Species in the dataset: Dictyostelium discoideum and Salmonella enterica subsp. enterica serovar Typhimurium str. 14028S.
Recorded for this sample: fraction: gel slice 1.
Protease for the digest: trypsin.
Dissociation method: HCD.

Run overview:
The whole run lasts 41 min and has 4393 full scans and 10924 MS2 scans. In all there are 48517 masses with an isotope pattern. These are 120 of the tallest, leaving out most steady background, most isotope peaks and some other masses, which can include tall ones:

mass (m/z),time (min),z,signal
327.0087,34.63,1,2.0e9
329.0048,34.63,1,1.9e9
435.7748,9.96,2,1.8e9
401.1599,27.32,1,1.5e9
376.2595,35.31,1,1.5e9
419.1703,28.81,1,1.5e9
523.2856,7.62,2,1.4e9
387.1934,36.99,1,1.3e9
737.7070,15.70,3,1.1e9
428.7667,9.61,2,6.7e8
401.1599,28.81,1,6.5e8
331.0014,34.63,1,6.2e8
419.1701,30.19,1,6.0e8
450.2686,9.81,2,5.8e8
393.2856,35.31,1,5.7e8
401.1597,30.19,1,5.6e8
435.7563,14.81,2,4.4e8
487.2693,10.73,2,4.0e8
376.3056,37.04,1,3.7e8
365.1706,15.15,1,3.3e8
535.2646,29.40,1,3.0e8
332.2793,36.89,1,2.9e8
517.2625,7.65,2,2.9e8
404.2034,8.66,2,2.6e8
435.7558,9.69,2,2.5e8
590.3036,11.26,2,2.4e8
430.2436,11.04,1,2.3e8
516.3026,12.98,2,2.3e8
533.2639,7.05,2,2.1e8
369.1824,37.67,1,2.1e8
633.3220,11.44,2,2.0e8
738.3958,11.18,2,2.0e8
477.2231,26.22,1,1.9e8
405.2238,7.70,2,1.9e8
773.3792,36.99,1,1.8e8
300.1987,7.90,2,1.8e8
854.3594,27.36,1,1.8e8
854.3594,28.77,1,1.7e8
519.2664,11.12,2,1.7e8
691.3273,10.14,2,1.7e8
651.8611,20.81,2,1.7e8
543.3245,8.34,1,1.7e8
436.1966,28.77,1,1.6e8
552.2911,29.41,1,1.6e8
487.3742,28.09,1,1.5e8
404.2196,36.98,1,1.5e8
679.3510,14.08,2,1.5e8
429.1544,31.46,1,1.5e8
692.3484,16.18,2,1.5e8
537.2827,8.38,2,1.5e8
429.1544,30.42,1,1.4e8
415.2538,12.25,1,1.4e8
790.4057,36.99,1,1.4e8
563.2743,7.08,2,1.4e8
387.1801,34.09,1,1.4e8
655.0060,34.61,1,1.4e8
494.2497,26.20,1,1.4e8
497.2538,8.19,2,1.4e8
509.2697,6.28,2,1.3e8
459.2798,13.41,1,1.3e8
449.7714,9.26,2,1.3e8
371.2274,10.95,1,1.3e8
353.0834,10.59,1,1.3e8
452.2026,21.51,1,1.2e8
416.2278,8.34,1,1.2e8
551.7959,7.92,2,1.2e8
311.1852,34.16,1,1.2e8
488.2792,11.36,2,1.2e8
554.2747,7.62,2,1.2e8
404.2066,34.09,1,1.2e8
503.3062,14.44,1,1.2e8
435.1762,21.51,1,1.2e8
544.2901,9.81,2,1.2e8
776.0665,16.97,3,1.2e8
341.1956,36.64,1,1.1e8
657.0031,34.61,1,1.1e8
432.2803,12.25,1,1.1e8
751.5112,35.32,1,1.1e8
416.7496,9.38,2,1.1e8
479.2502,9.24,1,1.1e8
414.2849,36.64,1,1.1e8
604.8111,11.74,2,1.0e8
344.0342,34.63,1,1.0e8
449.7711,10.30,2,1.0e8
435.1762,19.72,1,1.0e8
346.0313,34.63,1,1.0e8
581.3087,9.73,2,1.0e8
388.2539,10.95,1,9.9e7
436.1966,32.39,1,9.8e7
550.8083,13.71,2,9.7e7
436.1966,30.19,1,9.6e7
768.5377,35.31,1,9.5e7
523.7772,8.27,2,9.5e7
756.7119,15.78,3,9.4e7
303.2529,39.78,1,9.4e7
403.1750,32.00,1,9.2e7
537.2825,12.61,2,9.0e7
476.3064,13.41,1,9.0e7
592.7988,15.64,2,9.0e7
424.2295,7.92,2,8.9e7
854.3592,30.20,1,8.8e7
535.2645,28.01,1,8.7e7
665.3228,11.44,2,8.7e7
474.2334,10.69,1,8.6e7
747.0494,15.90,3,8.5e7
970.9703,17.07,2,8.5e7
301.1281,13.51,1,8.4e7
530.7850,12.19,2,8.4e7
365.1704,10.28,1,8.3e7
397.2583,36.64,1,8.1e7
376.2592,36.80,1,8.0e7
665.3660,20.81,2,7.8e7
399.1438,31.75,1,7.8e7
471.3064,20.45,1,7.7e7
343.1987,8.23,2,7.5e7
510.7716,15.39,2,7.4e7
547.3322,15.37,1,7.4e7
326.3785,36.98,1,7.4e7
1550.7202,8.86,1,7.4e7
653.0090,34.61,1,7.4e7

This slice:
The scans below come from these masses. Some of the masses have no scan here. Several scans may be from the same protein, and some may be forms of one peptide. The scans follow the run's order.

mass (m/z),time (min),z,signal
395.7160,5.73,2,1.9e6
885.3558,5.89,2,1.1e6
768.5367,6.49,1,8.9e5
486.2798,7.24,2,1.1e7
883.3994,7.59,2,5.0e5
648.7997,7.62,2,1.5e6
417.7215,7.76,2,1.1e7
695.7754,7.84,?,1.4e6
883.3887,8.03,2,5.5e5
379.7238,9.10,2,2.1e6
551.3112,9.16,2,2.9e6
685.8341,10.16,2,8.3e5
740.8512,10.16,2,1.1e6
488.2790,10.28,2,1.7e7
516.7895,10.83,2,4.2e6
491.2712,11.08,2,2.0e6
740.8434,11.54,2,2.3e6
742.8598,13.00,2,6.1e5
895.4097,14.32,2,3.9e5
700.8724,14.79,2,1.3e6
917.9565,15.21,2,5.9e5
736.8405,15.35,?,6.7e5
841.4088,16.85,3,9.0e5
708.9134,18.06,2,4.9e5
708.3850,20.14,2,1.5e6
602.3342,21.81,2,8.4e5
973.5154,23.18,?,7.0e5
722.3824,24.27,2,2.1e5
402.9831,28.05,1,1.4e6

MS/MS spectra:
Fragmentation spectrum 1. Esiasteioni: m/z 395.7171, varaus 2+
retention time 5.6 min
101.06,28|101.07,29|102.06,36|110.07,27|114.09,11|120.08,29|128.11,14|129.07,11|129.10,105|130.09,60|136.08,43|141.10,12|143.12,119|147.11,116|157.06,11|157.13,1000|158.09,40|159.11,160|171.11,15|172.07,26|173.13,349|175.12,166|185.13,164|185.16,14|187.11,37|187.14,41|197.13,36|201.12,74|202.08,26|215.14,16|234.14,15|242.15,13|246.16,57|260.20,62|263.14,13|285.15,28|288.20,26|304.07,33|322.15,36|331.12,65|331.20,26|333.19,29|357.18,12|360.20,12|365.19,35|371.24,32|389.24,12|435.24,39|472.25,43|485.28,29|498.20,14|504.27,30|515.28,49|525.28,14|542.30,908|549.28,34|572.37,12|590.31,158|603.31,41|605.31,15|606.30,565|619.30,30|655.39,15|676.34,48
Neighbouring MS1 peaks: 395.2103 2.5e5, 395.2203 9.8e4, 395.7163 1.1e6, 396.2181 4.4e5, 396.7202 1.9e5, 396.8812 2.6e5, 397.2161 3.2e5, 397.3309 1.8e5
Fragment matches:
y1 +R 175.12
y2 +M[Oxidation] 322.15
y3 +I 435.24
y4 +N 549.28
y5 +G 606.30
y6^2 +I 360.20
b2 +AI 185.13
b3 +G 242.15
y1-NH3 158.09
y4-CH4SO 485.28
y5-CH4SO 542.30
y6-CH4SO 655.39
a2 157.13
int(IGN) 285.15
Proposed sequence: AIGNIM[Oxidation]R (98%)

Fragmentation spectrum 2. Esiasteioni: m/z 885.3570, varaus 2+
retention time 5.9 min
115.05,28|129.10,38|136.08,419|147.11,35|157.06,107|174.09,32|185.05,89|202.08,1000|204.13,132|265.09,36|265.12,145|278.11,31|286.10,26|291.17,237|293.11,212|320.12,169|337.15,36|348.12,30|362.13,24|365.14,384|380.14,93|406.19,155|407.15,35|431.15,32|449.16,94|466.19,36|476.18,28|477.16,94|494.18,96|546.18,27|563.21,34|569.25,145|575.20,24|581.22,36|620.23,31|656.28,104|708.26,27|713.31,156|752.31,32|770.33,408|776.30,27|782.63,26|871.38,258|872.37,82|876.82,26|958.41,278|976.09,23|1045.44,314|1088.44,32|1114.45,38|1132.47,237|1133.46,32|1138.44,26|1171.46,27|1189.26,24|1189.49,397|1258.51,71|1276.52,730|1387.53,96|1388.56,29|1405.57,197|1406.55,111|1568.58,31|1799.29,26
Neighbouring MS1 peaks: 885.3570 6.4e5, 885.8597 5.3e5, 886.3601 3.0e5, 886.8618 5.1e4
Fragment matches:
y1 +K 147.11
y2 +G 204.13
y3 +S 291.17
y4 +D 406.19
y5 +Y 569.25
y6 +S 656.28
y7 +G 713.31
y8 +G 770.33
y9 +T 871.38
y10 +S 958.41
y11 +S 1045.44
y12 +S 1132.47
y13 +G 1189.49
y14 +S 1276.52
y15 +E 1405.57
b2 +SN 202.08
b3 +Y 365.14
b4 +E 494.18
b5 +S 581.22
y1-H2O 129.10
y12-H2O 1114.45
y14-H2O 1258.51
y16-NH3^2 776.30
b2-NH3 185.05
b3-NH3 348.12
b4-H2O 476.18
b4-NH3 477.16
b5-H2O 563.21
b6-H2O 620.23
a2 174.09
a3 337.15
a4 466.19
int(GG) 115.05
int(YE-CO) 265.12
int(NY) 278.11
int(YE) 293.11
int(YES-H2O) 362.13
int(YES) 380.14
int(NYE) 407.15
imm. Y 136.08
Proposed sequence: SNYESGSSSTGGSYDSGK (99%)

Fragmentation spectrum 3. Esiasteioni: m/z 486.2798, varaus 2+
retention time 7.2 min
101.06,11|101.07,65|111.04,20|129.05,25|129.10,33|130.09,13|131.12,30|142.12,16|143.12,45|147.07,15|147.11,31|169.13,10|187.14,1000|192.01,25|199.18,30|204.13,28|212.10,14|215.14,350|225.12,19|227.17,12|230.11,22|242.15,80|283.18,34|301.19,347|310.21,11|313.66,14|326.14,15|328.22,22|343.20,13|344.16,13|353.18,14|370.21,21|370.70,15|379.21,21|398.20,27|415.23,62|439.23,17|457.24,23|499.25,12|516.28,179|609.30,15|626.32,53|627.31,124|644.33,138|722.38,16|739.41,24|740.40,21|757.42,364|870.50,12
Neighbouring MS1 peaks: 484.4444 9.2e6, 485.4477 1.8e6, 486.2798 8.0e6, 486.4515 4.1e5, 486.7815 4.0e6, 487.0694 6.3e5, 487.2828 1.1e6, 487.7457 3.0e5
Fragment matches:
y1 +K 147.11
y2 +G 204.13
y3 +P 301.19
y4 +N 415.23
y5 +T 516.28
y6 +Q 644.33
y7 +L 757.42
y7^2 379.21
y8 +L 870.50
b2 +TL 215.14
b3 +L 328.22
y1-H2O 129.10
y1-NH3 130.09
y3-H2O 283.18
y4-NH3 398.20
y5-NH3 499.25
y6-H2O 626.32
y6-NH3 627.31
y6-H2O^2 313.66
y7-H2O 739.41
y7-NH3 740.40
y7-H2O^2 370.21
y7-NH3^2 370.70
b3-H2O 310.21
a2 187.14
int(LL-CO) 199.18
int(NP) 212.10
int(LL) 227.17
int(QT) 230.11
int(LQ) 242.15
int(QTN-H2O) 326.14
int(LQT) 343.20
int(QTN) 344.16
int(LQTN) 457.24
imm. Q 101.07
Proposed sequence: TLLQTNPGK (99%)

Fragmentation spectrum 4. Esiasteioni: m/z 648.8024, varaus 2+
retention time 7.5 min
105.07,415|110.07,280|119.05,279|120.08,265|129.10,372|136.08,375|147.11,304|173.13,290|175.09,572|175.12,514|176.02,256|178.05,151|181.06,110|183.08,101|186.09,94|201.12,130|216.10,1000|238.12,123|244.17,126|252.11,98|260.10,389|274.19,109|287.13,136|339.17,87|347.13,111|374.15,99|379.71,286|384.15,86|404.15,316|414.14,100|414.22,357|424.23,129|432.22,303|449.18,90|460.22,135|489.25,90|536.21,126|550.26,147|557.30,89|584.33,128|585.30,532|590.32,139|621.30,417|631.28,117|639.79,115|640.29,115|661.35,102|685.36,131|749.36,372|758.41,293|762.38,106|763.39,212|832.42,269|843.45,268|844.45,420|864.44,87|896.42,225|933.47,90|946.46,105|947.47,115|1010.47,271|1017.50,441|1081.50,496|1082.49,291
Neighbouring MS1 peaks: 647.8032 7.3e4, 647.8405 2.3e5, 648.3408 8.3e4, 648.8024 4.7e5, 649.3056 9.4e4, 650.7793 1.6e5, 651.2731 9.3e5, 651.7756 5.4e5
Fragment matches:
y1 +R 175.12
y2 +V 274.19
y4 +M[Oxidation]E 550.26
y5 +A 621.30
y6 +Q 749.36
y7 +F 896.42
y8 +N 1010.47
y9 +A 1081.50
b2 +SQ 216.10
b3 +A 287.13
y6-CH4SO 685.36
y7-CH4SO 832.42
y9-CH4SO 1017.50
b4-NH3 384.15
precursor-H2O^2 639.79
precursor-NH3^2 640.29
int(QAM[Oxidation]) 347.13
imm. F 120.08
Proposed sequence: SQANFQAM[Oxidation]EVR (99%)

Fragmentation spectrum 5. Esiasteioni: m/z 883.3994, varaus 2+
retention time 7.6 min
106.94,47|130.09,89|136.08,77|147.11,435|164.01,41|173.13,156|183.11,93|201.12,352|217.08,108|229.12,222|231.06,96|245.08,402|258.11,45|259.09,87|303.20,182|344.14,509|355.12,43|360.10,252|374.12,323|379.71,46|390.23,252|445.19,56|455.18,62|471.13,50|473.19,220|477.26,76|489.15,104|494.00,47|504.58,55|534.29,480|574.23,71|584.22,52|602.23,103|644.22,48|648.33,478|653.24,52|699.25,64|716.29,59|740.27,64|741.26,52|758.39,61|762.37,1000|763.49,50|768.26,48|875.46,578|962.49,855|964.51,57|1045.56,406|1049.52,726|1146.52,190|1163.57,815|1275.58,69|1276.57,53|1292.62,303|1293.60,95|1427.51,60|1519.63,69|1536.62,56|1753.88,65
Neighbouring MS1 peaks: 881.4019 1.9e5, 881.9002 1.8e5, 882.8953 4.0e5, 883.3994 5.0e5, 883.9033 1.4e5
Fragment matches:
y1 +K 147.11
y3 +GV 303.20
y4 +S 390.23
y5 +S 477.26
y6 +G 534.29
y7 +N 648.33
y8 +N 762.37
y9 +I 875.46
y10 +S 962.49
y11 +S 1049.52
y12 +N 1163.57
y13 +E 1292.62
b2 +LD 229.12
b3 +D 344.14
b4 +E 473.19
b5 +E 602.23
y1-NH3 130.09
y13-NH3 1275.58
b4-H2O 455.18
b5-H2O 584.22
b6-NH3 699.25
a2 201.12
a4 445.19
a5 574.23
int(DE-CO) 217.08
int(DD) 231.06
int(DE) 245.08
int(EE) 259.09
int(DDE) 360.10
int(DEE) 374.12
int(DDEE) 489.15
Proposed sequence: LDDEENSSINNGSSGVK isolated at M+1 (99%)

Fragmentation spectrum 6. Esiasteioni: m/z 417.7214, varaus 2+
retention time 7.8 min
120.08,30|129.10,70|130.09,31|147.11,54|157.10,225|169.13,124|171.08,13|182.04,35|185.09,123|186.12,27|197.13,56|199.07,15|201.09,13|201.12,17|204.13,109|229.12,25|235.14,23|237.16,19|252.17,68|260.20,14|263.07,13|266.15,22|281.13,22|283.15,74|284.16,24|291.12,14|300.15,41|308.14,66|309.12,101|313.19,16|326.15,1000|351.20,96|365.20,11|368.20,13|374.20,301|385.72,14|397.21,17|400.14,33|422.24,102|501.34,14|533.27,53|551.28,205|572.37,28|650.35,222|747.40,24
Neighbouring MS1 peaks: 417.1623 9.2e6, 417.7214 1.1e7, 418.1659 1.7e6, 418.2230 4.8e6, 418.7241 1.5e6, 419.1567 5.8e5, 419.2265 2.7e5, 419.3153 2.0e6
Fragment matches:
y1 +K 147.11
y2 +G 204.13
y3 +F 351.20
y4 +A 422.24
y5 +E 551.28
y6 +V 650.35
y7 +P 747.40
y7^2 374.20
b2 +SP 185.09
b3 +V 284.16
y1-H2O 129.10
y1-NH3 130.09
y2-H2O 186.12
y5-H2O 533.27
y7-H2O^2 365.20
b3-H2O 266.15
a2 157.10
int(PV-CO) 169.13
int(PV) 197.13
int(EA) 201.09
int(VE-CO) 201.12
int(VE) 229.12
int(VEA) 300.15
int(PVEA) 397.21
imm. F 120.08
Proposed sequence: SPVEAFGK (99%)

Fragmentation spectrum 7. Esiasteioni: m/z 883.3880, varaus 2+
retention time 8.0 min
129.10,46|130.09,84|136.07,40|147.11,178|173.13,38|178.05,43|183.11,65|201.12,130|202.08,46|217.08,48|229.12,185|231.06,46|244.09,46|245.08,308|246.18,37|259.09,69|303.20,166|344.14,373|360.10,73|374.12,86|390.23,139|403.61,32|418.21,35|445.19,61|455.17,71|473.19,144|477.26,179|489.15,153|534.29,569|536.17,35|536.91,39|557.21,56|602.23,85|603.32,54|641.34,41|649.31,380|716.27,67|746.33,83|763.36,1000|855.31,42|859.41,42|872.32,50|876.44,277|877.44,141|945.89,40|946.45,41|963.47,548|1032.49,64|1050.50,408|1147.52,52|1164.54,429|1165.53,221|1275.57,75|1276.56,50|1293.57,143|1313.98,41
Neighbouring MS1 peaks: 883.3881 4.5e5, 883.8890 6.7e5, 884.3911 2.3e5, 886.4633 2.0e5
Fragment matches:
y1 +K 147.11
y2 +V 246.18
y3 +G 303.20
y4 +S 390.23
y5 +S 477.26
y6 +G 534.29
y7 +N[Deamidated] 649.31
y8 +N 763.36
y9 +I 876.44
y10 +S 963.47
y11 +S 1050.50
y12 +N 1164.54
b2 +LD 229.12
b3 +D 344.14
b4 +E 473.19
b5 +E 602.23
b6 +N 716.27
y1-H2O 129.10
y1-NH3 130.09
y8-NH3 746.33
y9-NH3 859.41
y10-NH3 946.45
y11-H2O 1032.49
y12-NH3 1147.52
y13-H2O 1275.57
y13-NH3 1276.56
b4-H2O 455.17
b8-H2O 872.32
a2 201.12
a4 445.19
int(NS) 202.08
int(DE-CO) 217.08
int(DD) 231.06
int(EN) 244.09
int(DE) 245.08
int(EE) 259.09
int(DDE) 360.10
int(DEE) 374.12
int(DDEE) 489.15
Proposed sequence: LDDEENSSINN[Deamidated]GSSGVK (99%)

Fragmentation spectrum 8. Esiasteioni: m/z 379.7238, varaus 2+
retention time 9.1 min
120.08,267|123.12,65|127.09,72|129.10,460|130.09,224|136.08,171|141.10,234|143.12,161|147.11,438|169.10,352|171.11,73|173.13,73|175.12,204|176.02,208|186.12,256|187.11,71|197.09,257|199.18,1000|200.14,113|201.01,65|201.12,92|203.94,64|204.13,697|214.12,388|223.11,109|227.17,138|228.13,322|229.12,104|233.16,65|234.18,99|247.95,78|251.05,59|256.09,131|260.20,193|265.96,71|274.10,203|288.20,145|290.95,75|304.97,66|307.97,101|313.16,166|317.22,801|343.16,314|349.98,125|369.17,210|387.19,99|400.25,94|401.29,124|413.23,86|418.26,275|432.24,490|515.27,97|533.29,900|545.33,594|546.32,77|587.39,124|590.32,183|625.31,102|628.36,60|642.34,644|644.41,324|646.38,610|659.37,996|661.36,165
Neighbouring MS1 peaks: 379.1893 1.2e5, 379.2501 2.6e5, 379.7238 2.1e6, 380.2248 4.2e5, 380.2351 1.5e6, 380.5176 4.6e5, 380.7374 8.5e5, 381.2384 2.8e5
Fragment matches:
y1 +K 147.11
y2 +G 204.13
y3 +L 317.22
y4 +D 432.24
y5 +L 545.33
y6 +N 659.37
b2 +VN 214.12
y1-H2O 129.10
y1-NH3 130.09
y2-NH3 187.11
y6-NH3 642.34
b2-NH3 197.09
a2 186.12
int(NLD) 343.16
Proposed sequence: VNLDLGK (98%)

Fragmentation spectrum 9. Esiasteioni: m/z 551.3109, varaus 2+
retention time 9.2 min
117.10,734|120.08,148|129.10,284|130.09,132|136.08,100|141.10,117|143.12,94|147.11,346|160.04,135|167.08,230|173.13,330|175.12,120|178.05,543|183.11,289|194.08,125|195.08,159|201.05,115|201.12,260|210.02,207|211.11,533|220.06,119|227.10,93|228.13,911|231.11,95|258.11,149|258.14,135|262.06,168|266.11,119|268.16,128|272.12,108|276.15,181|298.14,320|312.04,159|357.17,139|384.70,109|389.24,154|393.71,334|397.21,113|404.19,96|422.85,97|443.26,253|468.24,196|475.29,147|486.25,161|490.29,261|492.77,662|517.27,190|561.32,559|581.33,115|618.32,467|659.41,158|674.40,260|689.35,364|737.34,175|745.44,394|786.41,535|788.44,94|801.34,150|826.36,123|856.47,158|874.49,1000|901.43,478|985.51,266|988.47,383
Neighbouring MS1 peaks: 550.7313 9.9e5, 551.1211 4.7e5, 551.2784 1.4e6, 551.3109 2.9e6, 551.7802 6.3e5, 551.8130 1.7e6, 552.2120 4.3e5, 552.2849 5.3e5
Fragment matches:
y1 +K 147.11
y2 +E 276.15
y3 +I 389.24
y4 +T 490.29
y5 +A 561.32
y6 +I 674.40
y7 +A 745.44
y8 +E 874.49
b2 +VQ 228.13
b3 +E 357.17
y1-H2O 129.10
y1-NH3 130.09
y2-H2O 258.14
y8-H2O 856.47
y9-NH3 985.51
y9-H2O^2 492.77
b2-NH3 211.11
Proposed sequence: VQEAIATIEK (99%)

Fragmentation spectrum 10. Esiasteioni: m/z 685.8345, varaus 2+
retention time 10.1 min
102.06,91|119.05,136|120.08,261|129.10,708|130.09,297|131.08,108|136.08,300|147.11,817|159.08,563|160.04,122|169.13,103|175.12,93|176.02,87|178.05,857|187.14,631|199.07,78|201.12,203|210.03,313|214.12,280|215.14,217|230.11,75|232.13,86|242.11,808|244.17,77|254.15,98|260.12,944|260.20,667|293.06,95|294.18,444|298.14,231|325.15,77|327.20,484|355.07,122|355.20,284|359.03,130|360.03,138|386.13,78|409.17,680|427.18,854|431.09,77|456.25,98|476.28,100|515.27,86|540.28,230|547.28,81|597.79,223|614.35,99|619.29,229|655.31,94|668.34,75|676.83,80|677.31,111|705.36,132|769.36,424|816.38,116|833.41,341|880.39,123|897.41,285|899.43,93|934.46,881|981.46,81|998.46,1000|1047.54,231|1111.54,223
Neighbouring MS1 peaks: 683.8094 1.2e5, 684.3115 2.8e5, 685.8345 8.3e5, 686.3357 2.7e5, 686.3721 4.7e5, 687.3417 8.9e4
Fragment matches:
y1 +K 147.11
y2 +F 294.18
y4 +M[Oxidation]V 540.28
y5 +D 655.31
y6 +N 769.36
y7 +Q 897.41
y8 +T 998.46
y9 +L 1111.54
b2 +TG 159.08
b3 +T 260.12
y1-H2O 129.10
y1-NH3 130.09
y4-CH4SO 476.28
y6-CH4SO 705.36
y7-CH4SO 833.41
y7-NH3 880.39
y8-CH4SO 934.46
y9-CH4SO 1047.54
y10-H2O^2 597.79
b3-H2O 242.11
b4-H2O 355.20
b5-H2O 456.25
a2 131.08
a3 232.13
precursor-H2O^2 676.83
int(TL-CO) 187.14
int(TL) 215.14
int(TQ) 230.11
imm. F 120.08
Proposed sequence: TGTLTQNDM[Oxidation]VFK (99%)

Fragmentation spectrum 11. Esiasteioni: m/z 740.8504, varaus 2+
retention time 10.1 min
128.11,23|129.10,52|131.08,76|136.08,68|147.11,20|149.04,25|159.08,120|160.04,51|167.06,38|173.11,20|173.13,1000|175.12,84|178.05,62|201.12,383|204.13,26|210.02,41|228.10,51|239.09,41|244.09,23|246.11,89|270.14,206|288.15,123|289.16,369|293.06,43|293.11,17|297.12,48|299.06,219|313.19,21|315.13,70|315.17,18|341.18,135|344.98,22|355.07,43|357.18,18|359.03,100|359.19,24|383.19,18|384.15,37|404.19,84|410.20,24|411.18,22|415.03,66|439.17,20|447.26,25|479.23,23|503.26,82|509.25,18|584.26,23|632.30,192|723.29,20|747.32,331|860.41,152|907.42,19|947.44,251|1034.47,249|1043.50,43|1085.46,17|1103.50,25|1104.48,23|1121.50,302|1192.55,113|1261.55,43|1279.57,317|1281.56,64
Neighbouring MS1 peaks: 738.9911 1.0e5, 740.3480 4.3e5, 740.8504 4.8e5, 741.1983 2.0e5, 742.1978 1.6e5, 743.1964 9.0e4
Fragment matches:
y1 +R 175.12
y2 +N 289.16
y3 +D 404.19
y4 +V 503.26
y5 +E 632.30
y6 +D 747.32
y7 +I 860.41
y8 +S 947.44
y9 +S 1034.47
y10 +S 1121.50
y11 +A 1192.55
y12 +S 1279.57
b2 +SI 201.12
b3 +S 288.15
b4 +A 359.19
y10-H2O 1103.50
y10-NH3 1104.48
b3-H2O 270.14
b4-H2O 341.18
a2 173.13
int(SA-CO) 131.08
int(SA) 159.08
int(SAS-H2O) 228.10
int(SAS) 246.11
Proposed sequence: SISASSSIDEVDNR isolated at M+1 (99%)

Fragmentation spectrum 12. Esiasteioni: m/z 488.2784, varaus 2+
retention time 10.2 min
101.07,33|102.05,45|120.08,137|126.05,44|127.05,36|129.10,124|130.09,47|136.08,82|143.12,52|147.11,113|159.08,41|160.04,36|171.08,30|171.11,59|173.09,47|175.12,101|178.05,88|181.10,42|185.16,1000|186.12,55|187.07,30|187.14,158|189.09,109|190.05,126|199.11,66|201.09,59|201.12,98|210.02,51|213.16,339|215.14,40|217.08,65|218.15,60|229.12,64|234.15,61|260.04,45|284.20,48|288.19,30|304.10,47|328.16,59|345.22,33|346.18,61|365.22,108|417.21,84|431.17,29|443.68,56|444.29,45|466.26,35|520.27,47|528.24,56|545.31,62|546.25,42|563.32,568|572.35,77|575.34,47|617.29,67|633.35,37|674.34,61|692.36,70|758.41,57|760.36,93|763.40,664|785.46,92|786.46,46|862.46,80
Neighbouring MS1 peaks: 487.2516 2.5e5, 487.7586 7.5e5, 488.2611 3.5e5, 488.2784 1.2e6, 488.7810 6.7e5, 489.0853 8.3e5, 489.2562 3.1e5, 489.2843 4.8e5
Fragment matches:
y1 +K 147.11
y2 +A 218.15
y3 +F 365.22
y4 +T 466.26
y5 +P 563.32
y6 +E 692.36
y7 +A 763.40
y8 +V 862.46
b2 +LV 213.16
b3 +A 284.20
b7 758.41
y1-H2O 129.10
y1-NH3 130.09
y2-NH3 201.12
y5-H2O 545.31
a2 185.16
int(VA-CO) 143.12
int(VA) 171.11
int(AE-CO) 173.09
int(PT-H2O) 181.10
int(PT) 199.11
int(AE) 201.09
int(PTF-H2O) 328.16
int(PTF) 346.18
int(PTFA) 417.21
imm. E 102.05
imm. F 120.08
Proposed sequence: LVAEPTFAK (99%)

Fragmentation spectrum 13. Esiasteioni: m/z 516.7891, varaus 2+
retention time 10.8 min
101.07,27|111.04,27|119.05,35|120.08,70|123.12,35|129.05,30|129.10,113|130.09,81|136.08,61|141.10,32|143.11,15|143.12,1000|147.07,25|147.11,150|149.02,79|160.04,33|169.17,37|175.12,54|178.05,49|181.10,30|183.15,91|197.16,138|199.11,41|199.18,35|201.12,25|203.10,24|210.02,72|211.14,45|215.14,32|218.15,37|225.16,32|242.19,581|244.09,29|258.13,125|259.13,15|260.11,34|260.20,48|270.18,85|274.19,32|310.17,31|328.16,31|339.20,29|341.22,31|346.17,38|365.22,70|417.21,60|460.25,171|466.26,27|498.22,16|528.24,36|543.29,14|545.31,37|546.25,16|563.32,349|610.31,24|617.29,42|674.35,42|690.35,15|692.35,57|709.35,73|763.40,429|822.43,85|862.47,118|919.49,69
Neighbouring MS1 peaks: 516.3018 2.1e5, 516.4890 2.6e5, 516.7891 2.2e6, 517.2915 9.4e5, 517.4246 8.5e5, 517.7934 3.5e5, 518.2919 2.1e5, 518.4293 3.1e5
Relative to scan 12, the neutral mass is about 57.02 Da heavier. Recurring here: that scan's y1, y2, y3, y4, y5, y6, y7 and y8. Moved by the same mass: scan 12's b2 to 270.18, b3 to 341.22.
Fragment matches:
y1 +K 147.11
y2 +A 218.15
y3 +F 365.22
y4 +T 466.26
y5 +P 563.32
y6 +E 692.35
y7 +A 763.40
y8 +V 862.47
b2 +[Carbamidomethyl]-LV 270.18
b3 +A 341.22
y1-H2O 129.10
y1-NH3 130.09
y2-NH3 201.12
y5-H2O 545.31
y6-H2O 674.35
a1 143.12
a2 242.19
int(PT-H2O) 181.10
int(PT) 199.11
int(PTF-H2O) 328.16
int(PTF) 346.17
int(PTFA) 417.21
imm. F 120.08
Proposed sequence: [Carbamidomethyl]-LVAEPTFAK (65%)

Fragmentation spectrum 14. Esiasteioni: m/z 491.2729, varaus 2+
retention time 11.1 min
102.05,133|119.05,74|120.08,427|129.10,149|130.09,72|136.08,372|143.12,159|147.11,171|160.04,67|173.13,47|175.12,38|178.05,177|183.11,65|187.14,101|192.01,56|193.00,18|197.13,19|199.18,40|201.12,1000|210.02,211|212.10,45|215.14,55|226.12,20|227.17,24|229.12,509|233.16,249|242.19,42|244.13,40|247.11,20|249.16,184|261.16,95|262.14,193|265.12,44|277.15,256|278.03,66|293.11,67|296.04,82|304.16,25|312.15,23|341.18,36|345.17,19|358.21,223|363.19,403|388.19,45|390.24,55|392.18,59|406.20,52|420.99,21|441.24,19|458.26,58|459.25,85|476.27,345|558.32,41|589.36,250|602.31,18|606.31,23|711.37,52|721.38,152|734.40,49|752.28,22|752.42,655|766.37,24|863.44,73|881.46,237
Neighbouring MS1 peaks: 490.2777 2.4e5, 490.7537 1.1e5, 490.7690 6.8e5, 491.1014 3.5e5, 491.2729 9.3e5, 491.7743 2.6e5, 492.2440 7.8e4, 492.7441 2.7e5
Fragment matches:
y1 +K 147.11
y2 +D 262.14
y3 +T 363.19
y4 +L 476.27
y5 +L 589.36
y6 +Y 752.42
y7 +E 881.46
b2 +VE 229.12
b3 +Y 392.18
y1-H2O 129.10
y1-NH3 130.09
y2-H2O 244.13
y3-H2O 345.17
y4-H2O 458.26
y6-H2O 734.40
y7-H2O 863.44
a2 201.12
int(LT-CO) 187.14
int(LT-H2O) 197.13
int(LL-CO) 199.18
int(LT) 215.14
int(LL) 227.17
int(YL-CO) 249.16
int(EY-CO) 265.12
int(YL) 277.15
int(EY) 293.11
int(EYL-H2O) 388.19
int(YLL) 390.24
int(EYL) 406.20
imm. E 102.05
imm. Y 136.08
Proposed sequence: VEYLLTDK isolated at M+1 (90%)

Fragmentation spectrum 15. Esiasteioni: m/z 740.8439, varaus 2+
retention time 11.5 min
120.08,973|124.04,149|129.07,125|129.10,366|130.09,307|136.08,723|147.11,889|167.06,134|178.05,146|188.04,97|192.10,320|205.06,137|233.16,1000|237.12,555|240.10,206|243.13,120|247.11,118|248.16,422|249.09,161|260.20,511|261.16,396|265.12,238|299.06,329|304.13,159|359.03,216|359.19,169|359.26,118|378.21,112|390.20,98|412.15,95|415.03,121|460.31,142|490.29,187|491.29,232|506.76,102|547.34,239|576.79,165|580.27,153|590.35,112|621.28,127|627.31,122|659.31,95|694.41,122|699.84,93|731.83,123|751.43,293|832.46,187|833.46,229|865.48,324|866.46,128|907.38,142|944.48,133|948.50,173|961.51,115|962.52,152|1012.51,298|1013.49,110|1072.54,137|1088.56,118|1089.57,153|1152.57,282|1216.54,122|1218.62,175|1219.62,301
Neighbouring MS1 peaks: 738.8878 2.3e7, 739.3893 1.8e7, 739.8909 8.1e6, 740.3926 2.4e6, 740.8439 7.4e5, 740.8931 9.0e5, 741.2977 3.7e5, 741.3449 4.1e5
Fragment matches:
y1 +K 147.11
y2 +I 260.20
y3 +V 359.26
y4 +T 460.31
y5 +S 547.34
y6 +F 694.41
y7 +G 751.43
y8 +N 865.48
y9 +M[Oxidation] 1012.51
y9^2 506.76
y10^2 +M[Oxidation] 580.27
y12^2 +TG 659.31
b2 +YT 265.12
y1-H2O 129.10
y1-NH3 130.09
y11-CH4SO 1152.57
b2-H2O 247.11
b3-H2O 304.13
a2 237.12
precursor-H2O^2 731.83
int(GM[Oxidation]) 205.06
imm. F 120.08
imm. Y 136.08
Proposed sequence: YTGM[Oxidation]M[Oxidation]NGFSTVIK (99%)

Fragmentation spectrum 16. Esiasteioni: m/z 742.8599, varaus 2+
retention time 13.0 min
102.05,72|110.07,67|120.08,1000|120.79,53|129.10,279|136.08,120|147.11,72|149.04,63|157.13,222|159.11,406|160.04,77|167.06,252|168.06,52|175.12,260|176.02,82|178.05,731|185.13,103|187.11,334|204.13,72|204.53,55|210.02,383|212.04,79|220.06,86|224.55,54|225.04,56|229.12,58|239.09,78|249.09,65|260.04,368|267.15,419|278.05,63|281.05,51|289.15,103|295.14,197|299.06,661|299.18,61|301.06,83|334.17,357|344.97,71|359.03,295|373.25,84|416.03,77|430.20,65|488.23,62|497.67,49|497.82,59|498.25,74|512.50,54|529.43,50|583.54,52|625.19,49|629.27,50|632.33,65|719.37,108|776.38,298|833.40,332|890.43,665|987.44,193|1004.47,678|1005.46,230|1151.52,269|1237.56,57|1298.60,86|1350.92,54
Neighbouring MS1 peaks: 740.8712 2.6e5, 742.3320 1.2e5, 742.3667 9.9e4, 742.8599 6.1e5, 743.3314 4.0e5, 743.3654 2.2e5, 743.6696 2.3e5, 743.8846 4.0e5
Fragment matches:
y1 +R 175.12
y3 +VV 373.25
y6 +SGD 632.33
y7 +S 719.37
y8 +G 776.38
y9 +G 833.40
y10 +G 890.43
y11 +N 1004.47
y12 +F 1151.52
y13 +F 1298.60
b2 +SV 187.11
b3 +F 334.17
y11-NH3 987.44
a2 159.11
int(FF-CO) 267.15
int(FF) 295.14
imm. F 120.08
Proposed sequence: SVFFNGGGSSGDVVR (99%)

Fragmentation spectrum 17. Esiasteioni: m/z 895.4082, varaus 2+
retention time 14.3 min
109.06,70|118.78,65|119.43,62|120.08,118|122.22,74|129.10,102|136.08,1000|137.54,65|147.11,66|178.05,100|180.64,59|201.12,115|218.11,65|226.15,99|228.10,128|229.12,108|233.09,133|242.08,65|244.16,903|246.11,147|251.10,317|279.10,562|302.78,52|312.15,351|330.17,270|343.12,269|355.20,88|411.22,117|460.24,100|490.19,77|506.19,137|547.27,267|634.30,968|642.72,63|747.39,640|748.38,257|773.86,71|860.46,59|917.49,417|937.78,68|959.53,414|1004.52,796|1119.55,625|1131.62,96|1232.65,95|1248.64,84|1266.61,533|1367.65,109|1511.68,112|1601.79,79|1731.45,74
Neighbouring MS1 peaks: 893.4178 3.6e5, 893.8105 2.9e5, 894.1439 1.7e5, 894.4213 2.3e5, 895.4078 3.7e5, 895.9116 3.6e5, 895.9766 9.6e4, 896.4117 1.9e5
Fragment matches:
y1 +K 147.11
y2 +P 244.16
y4 +SE 460.24
y5 +S 547.27
y6 +S 634.30
y7 +I 747.39
y8 +I 860.46
y9 +G 917.49
y10 +S 1004.52
y11 +D 1119.55
y12 +F 1266.61
y13 +T 1367.65
b2 +YD 279.10
y1-H2O 129.10
y2-H2O 226.15
y3-H2O 355.20
b5-H2O 506.19
a2 251.10
int(IS) 201.12
int(SGT-H2O) 228.10
int(SGT) 246.11
imm. F 120.08
imm. Y 136.08
Proposed sequence: YDSGTFDSGIISSSEPK (99%)

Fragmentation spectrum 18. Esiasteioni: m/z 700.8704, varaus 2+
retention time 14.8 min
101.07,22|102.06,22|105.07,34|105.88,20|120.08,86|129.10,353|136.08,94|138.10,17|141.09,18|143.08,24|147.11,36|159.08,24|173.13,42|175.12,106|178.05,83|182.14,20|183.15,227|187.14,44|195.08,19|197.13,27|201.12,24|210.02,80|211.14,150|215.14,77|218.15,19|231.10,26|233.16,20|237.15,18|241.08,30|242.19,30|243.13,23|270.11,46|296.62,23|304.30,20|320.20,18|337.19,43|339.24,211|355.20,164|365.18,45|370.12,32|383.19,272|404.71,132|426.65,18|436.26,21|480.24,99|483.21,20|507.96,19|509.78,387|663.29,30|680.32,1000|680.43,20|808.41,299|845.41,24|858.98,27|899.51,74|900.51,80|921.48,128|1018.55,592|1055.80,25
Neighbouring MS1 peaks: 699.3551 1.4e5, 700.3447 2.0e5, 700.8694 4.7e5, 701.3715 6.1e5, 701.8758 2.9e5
Fragment matches:
y1 +R 175.12
y5 680.32
y6 +K 808.41
y6^2 404.71
y8 +PL 1018.55
y8^2 509.78
b3 +[Gln->pyro-Glu]-QAS 270.11
b4 +L 383.19
b5 +P 480.24
y5-NH3 663.29
b4-H2O 365.18
a4 355.20
int(SL-CO) 173.13
int(LP-CO) 183.15
int(SL) 201.12
int(LP) 211.14
int(LK) 242.19
int(PLK) 339.24
imm. Q 101.07
imm. F 120.08
Proposed sequence: [Gln->pyro-Glu]-QASLPLKPTC[Carbamidomethyl]FR (90%)

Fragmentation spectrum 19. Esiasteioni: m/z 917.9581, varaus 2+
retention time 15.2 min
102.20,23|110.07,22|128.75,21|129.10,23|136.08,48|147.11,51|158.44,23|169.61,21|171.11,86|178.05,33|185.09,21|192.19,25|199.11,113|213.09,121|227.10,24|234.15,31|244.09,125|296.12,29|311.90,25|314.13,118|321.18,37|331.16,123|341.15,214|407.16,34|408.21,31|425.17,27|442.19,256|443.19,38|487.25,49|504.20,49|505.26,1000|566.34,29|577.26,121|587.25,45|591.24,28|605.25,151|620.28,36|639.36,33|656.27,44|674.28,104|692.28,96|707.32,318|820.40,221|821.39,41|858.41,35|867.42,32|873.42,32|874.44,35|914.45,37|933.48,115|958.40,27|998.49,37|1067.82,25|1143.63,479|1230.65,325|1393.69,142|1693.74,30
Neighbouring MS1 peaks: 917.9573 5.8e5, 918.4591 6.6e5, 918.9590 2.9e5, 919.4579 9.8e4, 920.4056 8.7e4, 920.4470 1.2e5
Fragment matches:
y1 +K 147.11
y2 +S 234.15
y3 +S 321.18
y4 +S 408.21
y5 +P 505.26
y6 +D 620.28
y7 +S 707.32
y8 +I 820.40
y9 +L 933.48
y11 +PL 1143.63
y12 +S 1230.65
b2 +TP 199.11
b3 +D 314.13
b4 +Q 442.19
b5 +Y 605.25
b6 +S 692.28
y1-H2O 129.10
y5-H2O 487.25
b3-H2O 296.12
b4-NH3 425.17
b5-H2O 587.25
b6-H2O 674.28
b9-NH3 998.49
a2 171.11
a5 577.26
int(SP) 185.09
int(PD) 213.09
int(DQ) 244.09
int(PDQ) 341.15
int(DQY) 407.16
int(PDQY) 504.20
int(PDQYS) 591.24
imm. Y 136.08
Proposed sequence: TPDQYSPLLISDPSSSK (99%)

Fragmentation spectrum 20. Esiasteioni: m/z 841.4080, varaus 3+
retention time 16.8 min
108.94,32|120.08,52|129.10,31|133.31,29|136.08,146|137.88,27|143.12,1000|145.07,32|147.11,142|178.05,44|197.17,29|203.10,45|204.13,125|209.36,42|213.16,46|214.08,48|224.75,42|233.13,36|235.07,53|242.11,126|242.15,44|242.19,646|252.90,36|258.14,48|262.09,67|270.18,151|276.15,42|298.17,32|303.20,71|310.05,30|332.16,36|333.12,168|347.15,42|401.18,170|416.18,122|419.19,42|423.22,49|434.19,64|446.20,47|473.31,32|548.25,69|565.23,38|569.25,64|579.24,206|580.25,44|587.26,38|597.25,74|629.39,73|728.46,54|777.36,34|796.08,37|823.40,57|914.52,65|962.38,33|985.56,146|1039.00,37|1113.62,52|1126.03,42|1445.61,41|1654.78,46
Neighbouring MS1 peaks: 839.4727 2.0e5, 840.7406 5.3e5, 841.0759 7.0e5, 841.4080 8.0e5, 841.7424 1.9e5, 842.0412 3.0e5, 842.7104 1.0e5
Fragment matches:
y1 +K 147.11
y2 +G 204.13
y3 +V 303.20
y5 +GI 473.31
y7 +GV 629.39
y8 +V 728.46
y10 +AD 914.52
y11 +A 985.56
y12 +Q 1113.62
b2 +TC[Carbamidomethyl] 262.09
b3 +A 333.12
b4 +I 446.20
y1-H2O 129.10
Proposed sequence: TC[Carbamidomethyl]AIGDGGNDVSM[Oxidation]IQAADVGVGIVGK isolated at M+2 (90%)

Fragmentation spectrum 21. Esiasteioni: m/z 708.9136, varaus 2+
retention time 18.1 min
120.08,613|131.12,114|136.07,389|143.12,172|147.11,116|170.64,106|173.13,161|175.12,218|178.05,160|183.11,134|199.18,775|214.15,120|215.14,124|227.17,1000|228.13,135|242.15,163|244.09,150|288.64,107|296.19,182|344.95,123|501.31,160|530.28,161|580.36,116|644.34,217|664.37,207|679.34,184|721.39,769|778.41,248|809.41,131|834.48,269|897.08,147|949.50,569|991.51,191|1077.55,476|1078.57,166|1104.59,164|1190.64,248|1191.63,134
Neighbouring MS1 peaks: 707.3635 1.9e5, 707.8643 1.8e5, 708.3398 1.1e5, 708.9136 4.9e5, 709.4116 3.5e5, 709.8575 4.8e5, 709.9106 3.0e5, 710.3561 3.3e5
Fragment matches:
y1 +R 175.12
y4 +QVV 501.31
y5 +Y 664.37
y6 +G 721.39
y7 +L 834.48
y8 +D 949.50
y9 +Q 1077.55
y10 +I 1190.64
b2 +LL 227.17
y9-H2O^2 530.28
a2 199.18
int(QV) 228.13
int(IQ) 242.15
int(QD) 244.09
imm. Y 136.07
Proposed sequence: LLIQDLGYQVVR (99%)

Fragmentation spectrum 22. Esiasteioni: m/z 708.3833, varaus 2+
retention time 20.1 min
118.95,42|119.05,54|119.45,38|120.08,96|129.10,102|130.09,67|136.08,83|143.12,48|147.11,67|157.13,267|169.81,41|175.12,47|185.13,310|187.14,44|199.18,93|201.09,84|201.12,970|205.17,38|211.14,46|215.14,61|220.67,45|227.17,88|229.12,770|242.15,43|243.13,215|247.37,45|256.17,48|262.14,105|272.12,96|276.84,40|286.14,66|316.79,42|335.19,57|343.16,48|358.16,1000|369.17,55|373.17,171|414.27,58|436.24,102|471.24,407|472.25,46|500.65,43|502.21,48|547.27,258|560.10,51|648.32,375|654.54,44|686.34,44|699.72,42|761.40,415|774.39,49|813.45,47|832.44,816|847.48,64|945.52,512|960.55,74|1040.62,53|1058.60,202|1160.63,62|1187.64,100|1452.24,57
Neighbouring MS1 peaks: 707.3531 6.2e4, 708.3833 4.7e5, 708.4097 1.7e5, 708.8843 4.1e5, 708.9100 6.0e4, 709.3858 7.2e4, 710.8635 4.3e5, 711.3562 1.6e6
Fragment matches:
y1 +K 147.11
y2 +D 262.14
y5 +GVE 547.27
y6 +T 648.32
y7 +L 761.40
y8 +A 832.44
y9 +I 945.52
y10 +L 1058.60
y11 +E 1187.64
b2 +DL 229.12
b3 +E 358.16
b4 +L 471.24
y1-H2O 129.10
y1-NH3 130.09
y3-H2O 373.17
a2 201.12
int(IA-CO) 157.13
int(IA) 185.13
int(LT-CO) 187.14
int(LI-CO) 199.18
int(LT) 215.14
int(LI) 227.17
int(LE) 243.13
int(GVE) 286.14
Proposed sequence: DLELIALTGVEDK (99%)

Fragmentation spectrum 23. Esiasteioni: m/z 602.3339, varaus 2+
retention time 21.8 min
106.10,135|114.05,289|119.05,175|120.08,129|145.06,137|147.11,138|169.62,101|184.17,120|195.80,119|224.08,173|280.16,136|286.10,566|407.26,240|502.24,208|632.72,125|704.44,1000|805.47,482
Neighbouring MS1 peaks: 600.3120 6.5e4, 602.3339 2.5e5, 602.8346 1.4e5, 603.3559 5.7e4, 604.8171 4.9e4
Fragment matches:
y1 +K 147.11
y3 +FL 407.26
y6 +PSL 704.44
y7 +T 805.47
b1 +[Acetyl]-A 114.05
b3 +GD 286.10
imm. F 120.08
Proposed sequence: [Acetyl]-AGDLTPSLFLK (99%)

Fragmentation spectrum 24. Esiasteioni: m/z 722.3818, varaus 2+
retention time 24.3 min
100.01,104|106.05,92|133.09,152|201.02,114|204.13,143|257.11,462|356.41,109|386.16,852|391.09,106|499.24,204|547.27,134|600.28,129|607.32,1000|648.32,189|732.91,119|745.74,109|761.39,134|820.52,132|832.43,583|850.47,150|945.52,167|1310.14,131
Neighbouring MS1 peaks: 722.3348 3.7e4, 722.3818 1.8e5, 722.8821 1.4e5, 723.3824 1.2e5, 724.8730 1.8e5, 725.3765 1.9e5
Compared with scan 22, this peptide measures about 28.00 Da heavier. Recurring here: scan 22's y5, y6, y7, y8 and y9. Moved by the same mass: that scan's b2 to 257.11, b3 to 386.16, b4 to 499.24.
Fragment matches:
y5 547.27
y6 +T 648.32
y7 +L 761.39
y8 +A 832.43
y9 +I 945.52
b2 +[Formyl]-DL 257.11
b3 +E 386.16
b4 +L 499.24
Proposed sequence: [Formyl]-DLELIALTGVEDK (85%)

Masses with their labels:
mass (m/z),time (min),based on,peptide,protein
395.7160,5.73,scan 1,AIGNIM[Oxidation]R,mcfN
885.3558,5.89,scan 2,SNYESGSSSTGGSYDSGK,atp9b
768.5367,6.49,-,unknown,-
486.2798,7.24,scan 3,TLLQTNPGK,mcfN
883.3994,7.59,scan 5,LDDEENSSINNGSSGVK isolated at M+1,atp9b
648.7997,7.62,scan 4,SQANFQAM[Oxidation]EVR,ragA
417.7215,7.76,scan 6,SPVEAFGK,mcfN
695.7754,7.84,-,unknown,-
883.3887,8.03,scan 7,LDDEENSSINN[Deamidated]GSSGVK,atp9b
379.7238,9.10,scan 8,VNLDLGK,atp9b
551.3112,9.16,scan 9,VQEAIATIEK,atp9b
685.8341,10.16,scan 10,TGTLTQNDM[Oxidation]VFK,atp9b
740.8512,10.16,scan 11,SISASSSIDEVDNR isolated at M+1,atp9b
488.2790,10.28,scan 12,LVAEPTFAK,mcfN
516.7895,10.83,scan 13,[Carbamidomethyl]-LVAEPTFAK (uncertain),"mcfN, if the peptide is right"
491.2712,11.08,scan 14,VEYLLTDK isolated at M+1,atp9b
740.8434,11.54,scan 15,YTGM[Oxidation]M[Oxidation]NGFSTVIK,mcfN
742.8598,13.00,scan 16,SVFFNGGGSSGDVVR,DDB_G0291301
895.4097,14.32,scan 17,YDSGTFDSGIISSSEPK,atp9b
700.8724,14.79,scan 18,[Gln->pyro-Glu]-QASLPLKPTC[Carbamidomethyl]FR,ragA
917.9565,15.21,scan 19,TPDQYSPLLISDPSSSK,atp9b
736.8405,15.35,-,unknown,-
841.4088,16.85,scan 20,TC[Carbamidomethyl]AIGDGGNDVSM[Oxidation]IQAADVGVGIVGK isolated at M+2,atp9b
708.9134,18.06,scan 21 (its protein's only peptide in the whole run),LLIQDLGYQVVR,Phospholipid/glycerol acyltransferase domain-containing protein (Q54I12) (rests on one peptide)
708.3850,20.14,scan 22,DLELIALTGVEDK,atp9b
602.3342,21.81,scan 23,[Acetyl]-AGDLTPSLFLK,mcfN
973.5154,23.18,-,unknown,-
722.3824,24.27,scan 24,[Formyl]-DLELIALTGVEDK,atp9b
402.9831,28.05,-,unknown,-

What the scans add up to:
- Scans 1, 3, 6, 12, 15 and 23: 6 peptides of Mitochondrial substrate carrier family protein N (mcfN, Q54BF6). These scans cover residues 2-12, 36-57, 134-150 and 249-255 of its 298 residues. Scan 13 may belong here too.
- Scans 2, 5, 7, 8, 9, 10, 11, 14, 17, 19, 20, 22 and 24: 11 peptides of Phospholipid-transporting ATPase (atp9b, Q55E09). These scans cover residues 62-78, 82-95, 392-398, 428-447, 547-563, 607-641, 781-803 and 928-953 of its 1195 residues.
- Scans 4 and 18: 2 peptides of Ras-related GTP-binding protein A (ragA, Q54IK1). These scans cover residues 145-156 and 240-250 of its 301 residues.